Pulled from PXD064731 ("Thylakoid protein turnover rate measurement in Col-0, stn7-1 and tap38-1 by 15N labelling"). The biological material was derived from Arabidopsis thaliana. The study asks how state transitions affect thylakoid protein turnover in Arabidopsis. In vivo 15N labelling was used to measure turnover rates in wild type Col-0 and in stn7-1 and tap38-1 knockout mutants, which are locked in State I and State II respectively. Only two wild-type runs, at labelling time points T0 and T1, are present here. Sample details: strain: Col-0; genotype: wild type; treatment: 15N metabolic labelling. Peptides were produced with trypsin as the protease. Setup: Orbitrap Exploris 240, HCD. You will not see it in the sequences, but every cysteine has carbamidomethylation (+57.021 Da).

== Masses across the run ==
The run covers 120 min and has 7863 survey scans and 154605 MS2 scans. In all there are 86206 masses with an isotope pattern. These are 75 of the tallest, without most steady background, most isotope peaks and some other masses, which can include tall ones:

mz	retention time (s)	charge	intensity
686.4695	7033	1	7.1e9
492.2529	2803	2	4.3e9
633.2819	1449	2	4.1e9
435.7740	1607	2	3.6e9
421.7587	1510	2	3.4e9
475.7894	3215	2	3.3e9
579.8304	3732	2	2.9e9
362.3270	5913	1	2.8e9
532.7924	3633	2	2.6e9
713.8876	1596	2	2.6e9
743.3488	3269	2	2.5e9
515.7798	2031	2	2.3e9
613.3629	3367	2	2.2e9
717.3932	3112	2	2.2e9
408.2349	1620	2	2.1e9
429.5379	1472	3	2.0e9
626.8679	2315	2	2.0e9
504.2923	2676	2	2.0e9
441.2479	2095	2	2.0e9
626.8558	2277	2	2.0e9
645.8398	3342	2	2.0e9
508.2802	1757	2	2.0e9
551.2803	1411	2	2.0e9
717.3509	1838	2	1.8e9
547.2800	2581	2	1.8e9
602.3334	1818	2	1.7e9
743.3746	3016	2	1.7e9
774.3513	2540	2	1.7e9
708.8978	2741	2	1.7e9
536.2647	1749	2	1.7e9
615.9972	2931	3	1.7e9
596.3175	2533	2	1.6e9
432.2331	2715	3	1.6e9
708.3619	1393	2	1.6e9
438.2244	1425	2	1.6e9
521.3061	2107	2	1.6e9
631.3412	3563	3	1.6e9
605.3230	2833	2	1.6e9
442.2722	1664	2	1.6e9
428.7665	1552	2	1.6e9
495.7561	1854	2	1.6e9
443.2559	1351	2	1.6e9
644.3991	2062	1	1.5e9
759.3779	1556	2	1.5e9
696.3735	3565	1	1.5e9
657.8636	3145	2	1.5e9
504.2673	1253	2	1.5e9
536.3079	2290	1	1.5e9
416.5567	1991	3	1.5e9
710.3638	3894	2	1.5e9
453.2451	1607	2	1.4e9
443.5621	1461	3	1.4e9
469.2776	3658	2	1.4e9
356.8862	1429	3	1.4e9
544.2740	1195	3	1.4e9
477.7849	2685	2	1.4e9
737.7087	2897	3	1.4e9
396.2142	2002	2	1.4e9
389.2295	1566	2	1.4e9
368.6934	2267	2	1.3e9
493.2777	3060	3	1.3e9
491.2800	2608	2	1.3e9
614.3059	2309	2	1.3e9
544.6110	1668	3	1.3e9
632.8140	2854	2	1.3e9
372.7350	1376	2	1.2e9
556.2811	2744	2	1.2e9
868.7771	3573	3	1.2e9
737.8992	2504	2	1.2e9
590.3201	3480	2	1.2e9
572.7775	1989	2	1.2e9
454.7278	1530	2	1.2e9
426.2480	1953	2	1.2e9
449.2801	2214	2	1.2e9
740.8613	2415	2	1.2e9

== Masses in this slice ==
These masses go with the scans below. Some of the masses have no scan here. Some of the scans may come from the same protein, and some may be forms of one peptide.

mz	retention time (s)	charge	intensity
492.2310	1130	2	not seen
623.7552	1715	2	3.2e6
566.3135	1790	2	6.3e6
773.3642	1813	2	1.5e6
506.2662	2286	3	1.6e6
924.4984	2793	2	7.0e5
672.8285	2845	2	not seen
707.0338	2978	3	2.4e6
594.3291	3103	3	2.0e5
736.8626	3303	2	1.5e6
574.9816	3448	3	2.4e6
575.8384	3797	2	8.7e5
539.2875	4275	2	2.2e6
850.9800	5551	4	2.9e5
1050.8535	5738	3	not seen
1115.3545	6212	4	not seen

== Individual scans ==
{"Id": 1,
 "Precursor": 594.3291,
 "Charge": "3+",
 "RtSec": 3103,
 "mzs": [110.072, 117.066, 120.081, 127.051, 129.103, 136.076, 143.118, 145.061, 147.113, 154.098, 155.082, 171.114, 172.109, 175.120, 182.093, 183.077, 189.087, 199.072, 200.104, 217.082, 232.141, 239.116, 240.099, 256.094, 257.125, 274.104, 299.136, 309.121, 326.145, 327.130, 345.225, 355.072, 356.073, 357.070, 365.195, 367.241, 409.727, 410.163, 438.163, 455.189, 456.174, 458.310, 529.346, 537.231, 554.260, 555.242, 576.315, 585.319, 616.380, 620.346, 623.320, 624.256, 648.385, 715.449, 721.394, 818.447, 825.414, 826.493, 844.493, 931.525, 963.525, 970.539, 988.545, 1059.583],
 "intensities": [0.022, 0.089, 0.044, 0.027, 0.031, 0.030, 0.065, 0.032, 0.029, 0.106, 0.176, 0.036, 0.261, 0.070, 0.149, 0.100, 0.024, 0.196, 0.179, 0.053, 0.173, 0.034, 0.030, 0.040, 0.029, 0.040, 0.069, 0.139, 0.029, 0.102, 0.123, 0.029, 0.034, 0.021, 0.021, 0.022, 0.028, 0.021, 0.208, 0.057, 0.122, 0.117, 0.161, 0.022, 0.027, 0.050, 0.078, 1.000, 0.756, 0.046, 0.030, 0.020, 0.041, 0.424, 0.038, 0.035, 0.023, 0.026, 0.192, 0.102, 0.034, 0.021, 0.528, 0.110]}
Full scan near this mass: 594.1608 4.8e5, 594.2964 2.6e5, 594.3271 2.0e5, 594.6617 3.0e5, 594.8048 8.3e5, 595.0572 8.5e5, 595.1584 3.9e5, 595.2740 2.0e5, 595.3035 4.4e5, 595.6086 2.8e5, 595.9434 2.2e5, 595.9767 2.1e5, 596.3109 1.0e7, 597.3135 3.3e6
Annotated peaks:
mz,ion
147.113,y1 +K
620.346,y6
721.394,y7 +T
818.447,y8 +P
409.727,y8²⁺
171.114,b2 +GL
648.385,b6
963.525,b9 +ISD
129.103,y1-H2O
143.118,a2
110.072,immonium H
Rank 1: GLINHLISDPTGATMIK, 0.90

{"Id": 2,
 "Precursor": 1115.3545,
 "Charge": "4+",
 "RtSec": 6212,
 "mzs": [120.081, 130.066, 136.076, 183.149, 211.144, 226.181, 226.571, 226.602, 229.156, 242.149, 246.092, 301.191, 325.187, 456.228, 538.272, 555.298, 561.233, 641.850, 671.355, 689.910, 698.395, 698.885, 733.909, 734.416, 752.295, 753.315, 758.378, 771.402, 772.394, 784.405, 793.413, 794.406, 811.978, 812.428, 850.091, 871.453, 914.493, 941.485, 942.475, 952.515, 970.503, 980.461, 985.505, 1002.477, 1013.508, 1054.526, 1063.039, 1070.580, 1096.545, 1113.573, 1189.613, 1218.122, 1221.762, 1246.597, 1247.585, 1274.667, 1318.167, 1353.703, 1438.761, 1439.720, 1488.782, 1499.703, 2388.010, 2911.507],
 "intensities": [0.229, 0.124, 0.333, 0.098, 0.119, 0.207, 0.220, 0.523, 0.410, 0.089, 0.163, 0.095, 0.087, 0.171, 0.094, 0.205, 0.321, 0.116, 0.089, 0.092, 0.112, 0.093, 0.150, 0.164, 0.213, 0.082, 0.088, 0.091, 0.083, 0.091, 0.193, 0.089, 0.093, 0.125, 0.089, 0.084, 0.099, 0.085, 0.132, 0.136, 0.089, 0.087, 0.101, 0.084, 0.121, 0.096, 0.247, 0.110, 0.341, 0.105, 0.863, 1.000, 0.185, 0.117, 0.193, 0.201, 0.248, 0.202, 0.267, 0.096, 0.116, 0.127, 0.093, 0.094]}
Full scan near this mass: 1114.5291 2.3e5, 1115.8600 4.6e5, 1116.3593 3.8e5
Annotated peaks: no ion series assigned
Rank 1: unassigned

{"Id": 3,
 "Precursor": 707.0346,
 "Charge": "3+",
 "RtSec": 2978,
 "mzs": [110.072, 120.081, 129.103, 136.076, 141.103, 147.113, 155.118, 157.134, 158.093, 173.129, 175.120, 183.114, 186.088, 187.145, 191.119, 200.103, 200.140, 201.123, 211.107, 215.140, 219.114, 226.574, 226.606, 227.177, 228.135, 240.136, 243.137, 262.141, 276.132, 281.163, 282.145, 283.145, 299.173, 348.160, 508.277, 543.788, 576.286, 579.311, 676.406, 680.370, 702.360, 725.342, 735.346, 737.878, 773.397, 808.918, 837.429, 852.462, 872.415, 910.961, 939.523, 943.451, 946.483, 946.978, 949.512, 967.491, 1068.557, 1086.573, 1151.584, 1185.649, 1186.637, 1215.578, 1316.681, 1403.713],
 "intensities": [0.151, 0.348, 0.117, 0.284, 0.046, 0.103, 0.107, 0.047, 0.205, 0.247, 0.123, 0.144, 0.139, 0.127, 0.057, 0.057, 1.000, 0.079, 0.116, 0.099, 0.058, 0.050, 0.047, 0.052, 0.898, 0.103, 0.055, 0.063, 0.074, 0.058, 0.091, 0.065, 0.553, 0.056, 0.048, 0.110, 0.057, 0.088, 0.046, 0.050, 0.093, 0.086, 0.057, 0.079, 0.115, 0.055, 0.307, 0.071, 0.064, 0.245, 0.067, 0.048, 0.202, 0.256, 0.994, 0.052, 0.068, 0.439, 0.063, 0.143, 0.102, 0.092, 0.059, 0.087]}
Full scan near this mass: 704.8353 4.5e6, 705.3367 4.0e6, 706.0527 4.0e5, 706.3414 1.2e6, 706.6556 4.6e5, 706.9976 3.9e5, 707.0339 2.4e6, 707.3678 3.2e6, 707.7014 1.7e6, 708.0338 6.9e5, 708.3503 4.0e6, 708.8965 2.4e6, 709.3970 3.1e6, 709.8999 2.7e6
Annotated peaks:
mz,ion
175.120,y1 +R
680.370,y6
852.462,y8 +AT
949.512,y9 +P
1086.573,y10 +H
543.788,y10²⁺
1185.649,y11 +V
1316.681,y12 +M
1403.713,y13 +S
702.360,y13²⁺
737.878,y14²⁺ +A
773.397,y15²⁺ +A
808.918,y16²⁺ +A
837.429,y17²⁺ +G
910.961,y18²⁺ +F
946.483,y19²⁺ +A
228.135,b2 +NL
299.173,b3 +A
158.093,y1-NH3
1068.557,y10-H2O
211.107,b2-NH3
281.163,b3-H2O
282.145,b3-NH3
200.140,a2
191.119,internal-AF-CO
200.103,internal-GAA
219.114,internal-AF
110.072,immonium H
120.081,immonium F
136.076,immonium Y
946.978,y19²⁺ isotope
Rank 1: NLAFGAAASMVHPATGYSVVR, 0.99

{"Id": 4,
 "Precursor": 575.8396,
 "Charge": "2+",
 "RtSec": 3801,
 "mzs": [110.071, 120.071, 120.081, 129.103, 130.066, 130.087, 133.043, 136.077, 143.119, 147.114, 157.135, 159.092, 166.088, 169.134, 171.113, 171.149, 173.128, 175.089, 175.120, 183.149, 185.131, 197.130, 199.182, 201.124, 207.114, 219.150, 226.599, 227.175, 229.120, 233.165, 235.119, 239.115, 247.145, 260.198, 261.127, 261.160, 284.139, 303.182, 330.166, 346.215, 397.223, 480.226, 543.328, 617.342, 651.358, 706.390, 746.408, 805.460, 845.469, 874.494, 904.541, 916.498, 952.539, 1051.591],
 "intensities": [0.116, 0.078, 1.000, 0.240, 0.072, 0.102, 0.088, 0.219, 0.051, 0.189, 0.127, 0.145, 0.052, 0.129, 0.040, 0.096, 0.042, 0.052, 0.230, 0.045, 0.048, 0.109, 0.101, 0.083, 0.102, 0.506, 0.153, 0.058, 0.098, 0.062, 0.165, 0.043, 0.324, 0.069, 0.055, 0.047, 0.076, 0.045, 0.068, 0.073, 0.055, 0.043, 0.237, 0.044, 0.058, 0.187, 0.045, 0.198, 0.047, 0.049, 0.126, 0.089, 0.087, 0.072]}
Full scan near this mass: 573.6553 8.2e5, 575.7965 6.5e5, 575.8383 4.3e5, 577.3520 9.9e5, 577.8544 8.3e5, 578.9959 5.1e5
Annotated peaks:
mz,ion
147.114,y1 +K
260.198,y2 +L
543.328,y4 +PW
706.390,y5 +Y
805.460,y6 +V
904.541,y7 +V
1051.591,y8 +F
247.145,b2 +VF
346.215,b3 +V
129.103,y1-H2O
130.087,y1-NH3
219.150,a2
284.139,internal-PW
397.223,internal-PWL
120.081,immonium F
136.077,immonium Y
159.092,immonium W
Rank 1: VFVVYPWLK, 0.99

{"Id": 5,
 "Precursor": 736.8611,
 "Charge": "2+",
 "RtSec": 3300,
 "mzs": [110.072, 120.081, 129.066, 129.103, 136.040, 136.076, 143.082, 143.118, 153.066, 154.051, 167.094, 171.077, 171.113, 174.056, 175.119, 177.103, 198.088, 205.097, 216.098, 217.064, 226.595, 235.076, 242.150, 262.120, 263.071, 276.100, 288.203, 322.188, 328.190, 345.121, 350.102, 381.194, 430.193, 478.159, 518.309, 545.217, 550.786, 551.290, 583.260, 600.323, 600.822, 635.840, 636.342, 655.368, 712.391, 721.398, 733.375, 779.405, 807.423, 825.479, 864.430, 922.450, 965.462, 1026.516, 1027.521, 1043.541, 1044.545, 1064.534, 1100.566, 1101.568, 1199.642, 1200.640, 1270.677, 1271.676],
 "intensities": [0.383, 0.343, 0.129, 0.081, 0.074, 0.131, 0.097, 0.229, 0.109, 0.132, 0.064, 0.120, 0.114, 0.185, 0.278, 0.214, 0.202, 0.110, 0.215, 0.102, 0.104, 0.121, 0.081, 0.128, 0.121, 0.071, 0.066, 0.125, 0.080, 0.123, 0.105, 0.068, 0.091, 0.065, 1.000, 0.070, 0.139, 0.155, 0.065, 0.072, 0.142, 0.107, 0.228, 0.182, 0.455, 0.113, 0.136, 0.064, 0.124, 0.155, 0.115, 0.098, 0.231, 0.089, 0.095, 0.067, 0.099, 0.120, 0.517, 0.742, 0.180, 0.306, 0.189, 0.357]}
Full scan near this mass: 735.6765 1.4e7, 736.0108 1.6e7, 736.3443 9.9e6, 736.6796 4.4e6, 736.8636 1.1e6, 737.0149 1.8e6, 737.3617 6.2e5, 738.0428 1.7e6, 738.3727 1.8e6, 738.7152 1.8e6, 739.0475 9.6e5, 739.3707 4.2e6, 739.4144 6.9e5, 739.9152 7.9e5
Annotated peaks:
mz,ion
733.375,y7
965.462,y9 +TM
1064.534,y10 +V
205.097,b2 +GF
262.120,b3 +G
129.103,y1-H2O
177.103,a2
120.081,immonium F
Rank 1: GFGFVTMGSIEEAK, 0.90

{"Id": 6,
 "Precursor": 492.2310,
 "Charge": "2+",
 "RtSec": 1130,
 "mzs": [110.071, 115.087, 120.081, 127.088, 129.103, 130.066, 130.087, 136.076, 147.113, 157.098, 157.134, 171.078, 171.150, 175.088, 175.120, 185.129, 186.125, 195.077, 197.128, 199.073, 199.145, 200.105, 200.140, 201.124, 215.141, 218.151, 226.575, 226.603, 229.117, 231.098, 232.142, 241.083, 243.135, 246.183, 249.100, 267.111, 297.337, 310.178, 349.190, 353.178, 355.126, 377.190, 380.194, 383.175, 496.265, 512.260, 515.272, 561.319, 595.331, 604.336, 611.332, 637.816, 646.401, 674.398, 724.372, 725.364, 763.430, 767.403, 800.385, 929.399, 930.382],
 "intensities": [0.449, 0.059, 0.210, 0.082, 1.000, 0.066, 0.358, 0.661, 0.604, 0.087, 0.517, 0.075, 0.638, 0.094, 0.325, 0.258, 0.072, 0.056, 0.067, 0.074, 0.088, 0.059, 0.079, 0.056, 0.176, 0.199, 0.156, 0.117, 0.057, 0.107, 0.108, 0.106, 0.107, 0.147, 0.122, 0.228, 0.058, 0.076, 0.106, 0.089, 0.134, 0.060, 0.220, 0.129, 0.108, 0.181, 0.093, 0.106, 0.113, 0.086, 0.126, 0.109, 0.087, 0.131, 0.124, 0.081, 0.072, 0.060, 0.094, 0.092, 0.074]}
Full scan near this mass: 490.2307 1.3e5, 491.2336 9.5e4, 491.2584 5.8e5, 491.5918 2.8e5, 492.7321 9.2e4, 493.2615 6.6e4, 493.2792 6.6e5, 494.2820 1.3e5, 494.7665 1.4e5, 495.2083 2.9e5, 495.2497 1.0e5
Annotated peaks:
mz,ion
147.113,y1 +K
218.151,y2 +A
349.190,y3 +M
512.260,y4 +Y
611.332,y5 +V
725.364,y6 +N
129.103,y1-H2O
130.087,y1-NH3
200.140,y2-H2O
201.124,y2-NH3
241.083,b2-H2O
355.126,b3-H2O
231.098,a2
136.076,immonium Y
Rank 1: EENVYMAK, 0.95

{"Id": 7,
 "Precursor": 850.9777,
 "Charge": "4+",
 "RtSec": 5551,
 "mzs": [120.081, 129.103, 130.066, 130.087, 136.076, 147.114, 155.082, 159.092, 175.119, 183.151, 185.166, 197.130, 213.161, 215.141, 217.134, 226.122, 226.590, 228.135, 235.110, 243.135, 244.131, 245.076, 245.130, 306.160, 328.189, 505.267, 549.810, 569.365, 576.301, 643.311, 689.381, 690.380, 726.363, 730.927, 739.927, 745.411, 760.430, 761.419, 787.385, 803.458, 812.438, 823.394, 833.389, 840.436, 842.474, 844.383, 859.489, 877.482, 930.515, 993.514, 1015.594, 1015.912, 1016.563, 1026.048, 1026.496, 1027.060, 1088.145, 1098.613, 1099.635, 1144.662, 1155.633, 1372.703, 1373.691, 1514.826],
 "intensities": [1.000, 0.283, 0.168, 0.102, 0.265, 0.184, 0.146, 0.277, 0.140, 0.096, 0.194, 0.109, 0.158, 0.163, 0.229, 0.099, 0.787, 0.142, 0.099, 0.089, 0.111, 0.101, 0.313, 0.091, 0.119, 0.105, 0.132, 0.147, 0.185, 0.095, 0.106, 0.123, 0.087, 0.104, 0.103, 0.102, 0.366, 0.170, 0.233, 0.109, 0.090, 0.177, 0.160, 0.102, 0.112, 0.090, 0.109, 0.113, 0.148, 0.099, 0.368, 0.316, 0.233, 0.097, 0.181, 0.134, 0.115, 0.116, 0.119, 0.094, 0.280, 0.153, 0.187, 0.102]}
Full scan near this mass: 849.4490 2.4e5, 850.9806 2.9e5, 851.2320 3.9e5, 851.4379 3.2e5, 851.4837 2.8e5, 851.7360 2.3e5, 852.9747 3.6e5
Annotated peaks:
mz,ion
147.114,y1 +K
505.267,y5
576.301,y6 +A
689.381,y7 +L
760.430,y8 +A
930.515,y10 +GL
1098.613,y12 +PA
549.810,y12²⁺
1155.633,y13 +G
1372.703,y15 +GC
842.474,y18²⁺ +VVI
213.161,b2 +LV
328.189,b3 +D
569.365,b5 +KL
859.489,b17²⁺
129.103,y1-H2O
130.087,y1-NH3
244.131,y5-H2O²⁺
185.166,a2
Rank 1: LVDKLPPISIGDGALDLVVIGCGPAGLALAAESAK, 0.90

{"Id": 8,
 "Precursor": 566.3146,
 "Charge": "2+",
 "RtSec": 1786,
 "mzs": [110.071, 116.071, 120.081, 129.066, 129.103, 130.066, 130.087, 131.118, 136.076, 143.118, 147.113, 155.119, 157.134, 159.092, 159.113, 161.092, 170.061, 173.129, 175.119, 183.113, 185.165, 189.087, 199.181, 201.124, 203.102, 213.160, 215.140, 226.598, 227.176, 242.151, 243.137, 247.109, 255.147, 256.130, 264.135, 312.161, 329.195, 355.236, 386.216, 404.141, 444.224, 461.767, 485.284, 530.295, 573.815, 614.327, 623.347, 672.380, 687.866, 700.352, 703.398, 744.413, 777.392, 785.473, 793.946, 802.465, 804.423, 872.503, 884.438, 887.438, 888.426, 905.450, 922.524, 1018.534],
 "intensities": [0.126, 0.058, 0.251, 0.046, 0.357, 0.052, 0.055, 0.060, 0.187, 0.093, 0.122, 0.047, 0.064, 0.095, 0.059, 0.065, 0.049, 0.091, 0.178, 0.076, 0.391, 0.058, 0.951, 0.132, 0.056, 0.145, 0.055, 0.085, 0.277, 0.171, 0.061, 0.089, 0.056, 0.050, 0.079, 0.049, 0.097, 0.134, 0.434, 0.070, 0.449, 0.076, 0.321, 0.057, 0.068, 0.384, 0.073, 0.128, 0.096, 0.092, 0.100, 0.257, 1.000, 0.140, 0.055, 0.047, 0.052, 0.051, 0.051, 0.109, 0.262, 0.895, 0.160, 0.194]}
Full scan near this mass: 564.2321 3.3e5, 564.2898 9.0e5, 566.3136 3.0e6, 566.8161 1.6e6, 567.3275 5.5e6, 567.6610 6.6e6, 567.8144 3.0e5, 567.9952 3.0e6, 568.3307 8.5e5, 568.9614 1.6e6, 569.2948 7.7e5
Annotated peaks:
mz,ion
175.119,y1 +R
329.195,y3 +GP
386.216,y4 +G
485.284,y5 +V
614.327,y6 +E
777.392,y7 +Y
905.450,y8 +Q
1018.534,y9 +L
227.176,b2 +LL
355.236,b3 +Q
255.147,y2-NH3
887.438,y8-H2O
888.426,y8-NH3
444.224,y8-H2O²⁺
199.181,a2
242.151,internal-LQ
136.076,immonium Y
Rank 1: LLQYEVGGPR, 0.99

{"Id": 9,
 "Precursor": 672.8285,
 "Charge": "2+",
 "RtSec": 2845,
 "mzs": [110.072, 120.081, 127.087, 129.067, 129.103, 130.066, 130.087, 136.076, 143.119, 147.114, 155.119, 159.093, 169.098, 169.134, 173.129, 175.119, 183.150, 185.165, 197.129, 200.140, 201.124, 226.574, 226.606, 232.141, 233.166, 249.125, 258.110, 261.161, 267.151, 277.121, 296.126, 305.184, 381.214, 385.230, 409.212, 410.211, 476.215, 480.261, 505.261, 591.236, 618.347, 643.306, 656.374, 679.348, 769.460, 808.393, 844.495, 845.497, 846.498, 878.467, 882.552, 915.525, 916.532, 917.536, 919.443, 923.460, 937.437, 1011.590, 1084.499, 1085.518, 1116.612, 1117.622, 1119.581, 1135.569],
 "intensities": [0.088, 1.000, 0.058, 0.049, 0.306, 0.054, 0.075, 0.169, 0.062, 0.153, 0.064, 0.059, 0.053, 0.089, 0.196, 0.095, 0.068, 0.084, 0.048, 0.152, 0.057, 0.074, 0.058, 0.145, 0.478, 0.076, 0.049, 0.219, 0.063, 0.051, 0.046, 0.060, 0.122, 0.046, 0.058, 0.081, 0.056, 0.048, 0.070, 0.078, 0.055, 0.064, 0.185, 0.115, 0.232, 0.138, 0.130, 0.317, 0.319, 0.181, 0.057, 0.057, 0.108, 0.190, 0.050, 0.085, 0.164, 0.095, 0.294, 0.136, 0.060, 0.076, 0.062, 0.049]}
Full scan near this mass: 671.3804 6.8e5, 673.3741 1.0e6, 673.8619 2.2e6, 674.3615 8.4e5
Annotated peaks:
mz,ion
147.114,y1 +K
305.184,y3 +AS
679.348,y6 +TCL
808.393,y7 +E
937.437,y8 +E
1084.499,y9 +F
261.161,b2 +LF
129.103,y1-H2O
130.087,y1-NH3
233.166,a2
120.081,immonium F
Rank 1: LFFEETCLASK, 0.99
Probably mixed in: RLDSLALLEQPYIKDDK (3+, m/z 673.03): y4 505.261, y5 618.347, b6 656.374, b7 769.460, y7 878.467, b8 882.552, b9 1011.590, y9 1135.569

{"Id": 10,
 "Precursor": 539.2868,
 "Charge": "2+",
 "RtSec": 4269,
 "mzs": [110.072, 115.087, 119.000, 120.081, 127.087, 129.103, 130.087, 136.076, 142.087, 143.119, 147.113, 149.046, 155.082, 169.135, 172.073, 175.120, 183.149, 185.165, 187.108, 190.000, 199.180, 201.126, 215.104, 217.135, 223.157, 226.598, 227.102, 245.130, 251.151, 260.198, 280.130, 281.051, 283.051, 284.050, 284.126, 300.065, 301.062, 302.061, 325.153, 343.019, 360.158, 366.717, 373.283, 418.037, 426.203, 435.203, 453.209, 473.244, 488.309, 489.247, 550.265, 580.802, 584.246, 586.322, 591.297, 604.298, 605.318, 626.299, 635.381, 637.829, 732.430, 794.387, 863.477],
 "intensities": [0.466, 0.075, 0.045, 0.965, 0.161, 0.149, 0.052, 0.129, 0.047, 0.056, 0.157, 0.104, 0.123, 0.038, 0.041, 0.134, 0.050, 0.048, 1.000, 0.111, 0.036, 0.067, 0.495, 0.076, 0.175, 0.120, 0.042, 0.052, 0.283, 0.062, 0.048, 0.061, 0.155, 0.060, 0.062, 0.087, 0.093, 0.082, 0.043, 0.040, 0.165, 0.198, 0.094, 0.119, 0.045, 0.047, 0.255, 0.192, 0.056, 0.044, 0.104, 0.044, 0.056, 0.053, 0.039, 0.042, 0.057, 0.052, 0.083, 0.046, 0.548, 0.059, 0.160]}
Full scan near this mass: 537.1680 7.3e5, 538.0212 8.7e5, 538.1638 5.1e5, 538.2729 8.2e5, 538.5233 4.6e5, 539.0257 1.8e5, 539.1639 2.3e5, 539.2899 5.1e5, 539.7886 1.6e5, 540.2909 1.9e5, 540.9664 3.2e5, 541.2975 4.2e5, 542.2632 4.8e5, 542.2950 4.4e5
Annotated peaks:
mz,ion
147.113,y1 +K
260.198,y2 +L
373.283,y3 +L
488.309,y4 +D
635.381,y5 +F
732.430,y6 +P
366.717,y6²⁺
863.477,y7 +M
215.104,b2 +DV
129.103,y1-H2O
130.087,y1-NH3
187.108,a2
217.135,internal-PF-CO
245.130,internal-PF
360.158,internal-PFD
473.244,internal-PFDL
586.322,internal-PFDLL
120.081,immonium F
Rank 1: DVMPFDLLK, 0.99

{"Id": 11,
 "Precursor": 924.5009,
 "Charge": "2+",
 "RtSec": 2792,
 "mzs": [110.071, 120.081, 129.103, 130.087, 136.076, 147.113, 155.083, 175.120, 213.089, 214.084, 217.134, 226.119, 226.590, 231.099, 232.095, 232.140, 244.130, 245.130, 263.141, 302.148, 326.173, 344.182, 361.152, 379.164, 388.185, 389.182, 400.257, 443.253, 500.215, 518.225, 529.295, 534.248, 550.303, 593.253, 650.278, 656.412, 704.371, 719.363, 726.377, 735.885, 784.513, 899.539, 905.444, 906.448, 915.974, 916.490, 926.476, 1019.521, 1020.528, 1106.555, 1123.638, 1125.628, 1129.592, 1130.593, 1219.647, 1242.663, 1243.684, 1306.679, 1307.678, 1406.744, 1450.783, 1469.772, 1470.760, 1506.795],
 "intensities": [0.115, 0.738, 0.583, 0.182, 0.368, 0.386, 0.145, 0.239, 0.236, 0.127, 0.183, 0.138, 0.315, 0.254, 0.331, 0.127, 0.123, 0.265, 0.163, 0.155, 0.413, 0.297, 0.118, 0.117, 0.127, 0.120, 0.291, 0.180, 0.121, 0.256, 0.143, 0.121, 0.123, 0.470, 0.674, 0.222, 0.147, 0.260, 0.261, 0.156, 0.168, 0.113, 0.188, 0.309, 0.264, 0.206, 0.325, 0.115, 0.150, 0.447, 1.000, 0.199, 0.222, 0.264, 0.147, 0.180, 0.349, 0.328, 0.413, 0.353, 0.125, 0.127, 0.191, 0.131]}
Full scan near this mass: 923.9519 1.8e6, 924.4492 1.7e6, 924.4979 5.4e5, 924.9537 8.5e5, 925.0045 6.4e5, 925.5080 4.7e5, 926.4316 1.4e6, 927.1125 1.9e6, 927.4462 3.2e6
Annotated peaks:
mz,ion
175.120,y1 +R
232.140,y2 +G
656.412,y6
784.513,y7 +K
899.539,y8 +D
1129.592,y10 +DD
1242.663,y11 +L
231.099,b2 +ET
344.182,b3 +I
443.253,b4 +V
213.089,b2-H2O
326.173,b3-H2O
915.974,p-NH3²⁺
136.076,immonium Y
1130.593,y10 isotope
Rank 1: ETIVYLDDDKPITIGR, 0.99

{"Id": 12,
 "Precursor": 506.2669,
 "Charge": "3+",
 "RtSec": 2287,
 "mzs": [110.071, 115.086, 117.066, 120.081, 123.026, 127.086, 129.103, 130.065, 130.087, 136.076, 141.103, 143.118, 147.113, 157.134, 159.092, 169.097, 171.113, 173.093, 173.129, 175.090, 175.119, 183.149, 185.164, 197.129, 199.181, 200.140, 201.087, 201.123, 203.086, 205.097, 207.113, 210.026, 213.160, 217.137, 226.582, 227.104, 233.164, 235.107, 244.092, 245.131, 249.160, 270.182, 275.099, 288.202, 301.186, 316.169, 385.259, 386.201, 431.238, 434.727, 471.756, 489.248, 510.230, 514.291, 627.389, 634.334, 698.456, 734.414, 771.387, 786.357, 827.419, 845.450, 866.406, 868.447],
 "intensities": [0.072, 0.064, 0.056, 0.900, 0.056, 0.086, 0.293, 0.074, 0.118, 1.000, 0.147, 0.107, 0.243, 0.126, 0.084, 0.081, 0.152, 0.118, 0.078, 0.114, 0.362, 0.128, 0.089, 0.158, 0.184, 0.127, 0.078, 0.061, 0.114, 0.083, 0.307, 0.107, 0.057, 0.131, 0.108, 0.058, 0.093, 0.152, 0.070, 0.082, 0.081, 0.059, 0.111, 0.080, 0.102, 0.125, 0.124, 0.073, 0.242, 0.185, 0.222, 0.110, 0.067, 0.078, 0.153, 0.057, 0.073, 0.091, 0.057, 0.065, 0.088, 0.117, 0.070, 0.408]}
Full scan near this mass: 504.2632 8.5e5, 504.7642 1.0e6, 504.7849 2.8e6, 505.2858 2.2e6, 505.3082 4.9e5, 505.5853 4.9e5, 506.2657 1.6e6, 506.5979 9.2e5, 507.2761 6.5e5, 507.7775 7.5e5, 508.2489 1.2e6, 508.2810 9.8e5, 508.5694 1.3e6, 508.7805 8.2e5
Annotated peaks:
mz,ion
175.119,y1 +R
288.202,y2 +L
634.334,y5 +QMS
771.387,y6 +H
386.201,y6²⁺
868.447,y7 +P
434.727,y7²⁺
235.107,b2 +YA
489.248,y4-NH3
245.131,y4-NH3²⁺
207.113,a2
316.169,internal-AML
110.071,immonium H
136.076,immonium Y
Rank 1: YAAMLVPHQMSLR, 0.99

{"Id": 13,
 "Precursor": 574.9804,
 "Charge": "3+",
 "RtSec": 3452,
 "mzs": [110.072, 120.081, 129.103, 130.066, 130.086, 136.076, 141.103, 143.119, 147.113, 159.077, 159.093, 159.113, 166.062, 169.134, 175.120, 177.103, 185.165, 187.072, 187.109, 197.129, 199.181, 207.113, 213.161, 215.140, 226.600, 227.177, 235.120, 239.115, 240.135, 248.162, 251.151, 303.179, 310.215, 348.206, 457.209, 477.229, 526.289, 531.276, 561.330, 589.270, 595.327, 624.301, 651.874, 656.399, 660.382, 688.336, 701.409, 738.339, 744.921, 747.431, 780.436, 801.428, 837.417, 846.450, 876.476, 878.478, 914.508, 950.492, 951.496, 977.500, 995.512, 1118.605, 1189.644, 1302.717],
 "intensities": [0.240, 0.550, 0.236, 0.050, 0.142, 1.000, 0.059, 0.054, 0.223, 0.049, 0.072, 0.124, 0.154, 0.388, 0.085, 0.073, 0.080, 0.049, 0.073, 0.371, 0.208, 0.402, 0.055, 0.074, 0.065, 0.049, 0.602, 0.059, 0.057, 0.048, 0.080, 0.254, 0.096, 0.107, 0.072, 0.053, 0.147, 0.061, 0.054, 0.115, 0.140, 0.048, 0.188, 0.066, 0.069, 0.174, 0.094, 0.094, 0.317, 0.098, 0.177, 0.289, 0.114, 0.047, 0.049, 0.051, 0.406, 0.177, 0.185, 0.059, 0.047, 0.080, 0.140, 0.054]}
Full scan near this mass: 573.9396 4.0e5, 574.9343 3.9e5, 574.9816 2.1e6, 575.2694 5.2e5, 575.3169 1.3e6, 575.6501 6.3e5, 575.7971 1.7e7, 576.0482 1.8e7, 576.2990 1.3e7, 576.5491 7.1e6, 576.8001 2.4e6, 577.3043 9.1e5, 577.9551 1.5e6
Annotated peaks:
mz,ion
147.113,y1 +K
248.162,y2 +T
876.476,y7
1118.605,y9 +EI
1189.644,y10 +A
595.327,y10²⁺
1302.717,y11 +I
651.874,y11²⁺
701.409,y12²⁺ +V
744.921,y13²⁺ +S
780.436,y14²⁺ +A
129.103,y1-H2O
130.086,y1-NH3
207.113,a2
136.076,immonium Y
Rank 1: YASVIAEILREETTK, 0.99

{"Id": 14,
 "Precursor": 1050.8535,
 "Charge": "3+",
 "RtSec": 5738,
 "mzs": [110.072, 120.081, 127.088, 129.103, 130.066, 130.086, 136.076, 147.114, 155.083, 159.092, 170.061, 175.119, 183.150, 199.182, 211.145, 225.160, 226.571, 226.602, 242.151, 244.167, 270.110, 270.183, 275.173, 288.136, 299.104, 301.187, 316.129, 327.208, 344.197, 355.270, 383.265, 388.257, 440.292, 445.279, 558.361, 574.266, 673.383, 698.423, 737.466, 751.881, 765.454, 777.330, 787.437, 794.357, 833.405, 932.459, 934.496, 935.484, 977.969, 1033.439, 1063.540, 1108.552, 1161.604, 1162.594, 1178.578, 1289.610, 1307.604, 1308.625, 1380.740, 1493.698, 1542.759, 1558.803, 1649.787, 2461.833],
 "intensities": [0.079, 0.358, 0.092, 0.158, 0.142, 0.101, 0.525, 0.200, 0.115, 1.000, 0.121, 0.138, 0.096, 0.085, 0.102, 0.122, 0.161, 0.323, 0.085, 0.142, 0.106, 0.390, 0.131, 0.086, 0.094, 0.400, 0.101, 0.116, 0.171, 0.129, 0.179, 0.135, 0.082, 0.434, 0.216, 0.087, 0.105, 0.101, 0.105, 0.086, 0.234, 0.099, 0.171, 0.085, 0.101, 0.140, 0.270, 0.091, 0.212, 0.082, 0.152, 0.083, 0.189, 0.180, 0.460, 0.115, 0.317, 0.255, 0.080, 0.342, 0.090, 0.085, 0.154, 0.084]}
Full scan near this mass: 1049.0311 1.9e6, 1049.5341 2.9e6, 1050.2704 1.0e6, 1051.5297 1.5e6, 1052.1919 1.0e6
Annotated peaks:
mz,ion
147.114,y1 +K
275.173,y2 +Q
388.257,y3 +L
445.279,y4 +G
558.361,y5 +L
673.383,y6 +D
787.437,y7 +N
934.496,y8 +F
1063.540,y9 +E
1178.578,y10 +D
1307.604,y11 +E
1493.698,y12 +W
1649.787,y14 +GV
270.183,b3 +VGL
383.265,b4 +I
440.292,b5 +G
765.454,b8 +PDL
1558.803,b15
130.086,y1-NH3
1289.610,y11-H2O
129.103,a2
355.270,a4
127.088,internal-GP-CO
155.083,internal-GP
183.150,internal-LP-CO
211.145,internal-LP
242.151,internal-LQ
270.110,internal-GPD
288.136,internal-WE-CO
316.129,internal-WE
574.266,internal-PFTNN
120.081,immonium F
136.076,immonium Y
159.092,immonium W
Rank 1: VGLIGPDLPFTNNYGVWEDEFNDLGLQK, 0.99

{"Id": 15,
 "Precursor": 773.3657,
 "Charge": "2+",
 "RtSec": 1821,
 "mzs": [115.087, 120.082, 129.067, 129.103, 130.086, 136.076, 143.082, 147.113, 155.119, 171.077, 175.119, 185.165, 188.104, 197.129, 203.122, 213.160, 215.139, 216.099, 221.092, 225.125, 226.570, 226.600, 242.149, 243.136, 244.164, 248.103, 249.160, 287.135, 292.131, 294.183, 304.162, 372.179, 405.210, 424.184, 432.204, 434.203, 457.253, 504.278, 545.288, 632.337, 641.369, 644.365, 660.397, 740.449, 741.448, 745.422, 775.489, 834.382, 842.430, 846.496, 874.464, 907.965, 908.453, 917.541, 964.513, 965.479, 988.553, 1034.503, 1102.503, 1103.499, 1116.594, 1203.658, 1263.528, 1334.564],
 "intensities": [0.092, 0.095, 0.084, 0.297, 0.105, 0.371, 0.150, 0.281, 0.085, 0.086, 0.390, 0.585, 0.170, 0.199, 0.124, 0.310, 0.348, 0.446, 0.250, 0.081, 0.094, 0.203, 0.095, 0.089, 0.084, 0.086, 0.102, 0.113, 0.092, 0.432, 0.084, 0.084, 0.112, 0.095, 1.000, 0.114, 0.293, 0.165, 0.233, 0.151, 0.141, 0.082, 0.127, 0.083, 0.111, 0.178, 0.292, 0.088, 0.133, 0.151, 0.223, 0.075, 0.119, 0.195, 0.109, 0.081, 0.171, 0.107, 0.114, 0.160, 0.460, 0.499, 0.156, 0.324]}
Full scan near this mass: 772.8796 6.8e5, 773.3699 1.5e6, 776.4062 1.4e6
Annotated peaks:
mz,ion
175.119,y1 +R
432.204,y3 +PC
545.288,y4 +I
1102.503,y9
213.160,b2 +LV
185.165,a2
Rank 1: LVACDDNNVIPCR, 0.99

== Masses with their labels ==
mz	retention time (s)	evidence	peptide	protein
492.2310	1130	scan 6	EENVYMAK	GRF3
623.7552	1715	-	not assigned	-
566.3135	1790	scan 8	LLQYEVGGPR	LUT2
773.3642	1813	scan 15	LVACDDNNVIPCR	LUT2
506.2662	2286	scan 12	YAAMLVPHQMSLR	CRR6
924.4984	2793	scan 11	ETIVYLDDDKPITIGR	LUT2
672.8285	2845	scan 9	LFFEETCLASK	LUT2
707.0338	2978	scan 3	NLAFGAAASMVHPATGYSVVR	LUT2
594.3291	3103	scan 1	GLINHLISDPTGATMIK	LUT2
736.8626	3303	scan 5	GFGFVTMGSIEEAK	CP33
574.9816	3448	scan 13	YASVIAEILREETTK	LUT2
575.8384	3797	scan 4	VFVVYPWLK	CRR6
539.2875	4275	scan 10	DVMPFDLLK	LUT2
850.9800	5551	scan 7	LVDKLPPISIGDGALDLVVIGCGPAGLALAAESAK	LUT2
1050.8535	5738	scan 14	VGLIGPDLPFTNNYGVWEDEFNDLGLQK	LUT2
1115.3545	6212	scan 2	not assigned	-

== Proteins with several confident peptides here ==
- Scans 1, 3, 7, 8, 9, 10, 11, 13, 14 and 15: 10 peptides of Lycopene epsilon cyclase, chloroplastic (LUT2, Q38932). These scans cover residues 95-129, 134-161, 169-184, 226-238, 251-260, 317-336, 374-394, 402-416 and 503-519 of its 524 residues.
- Scans 4 and 12: 2 peptides of Protein CHLORORESPIRATORY REDUCTION 6, chloroplastic (CRR6, O82258). These scans cover residues 174-186 and 204-212 of its 246 residues.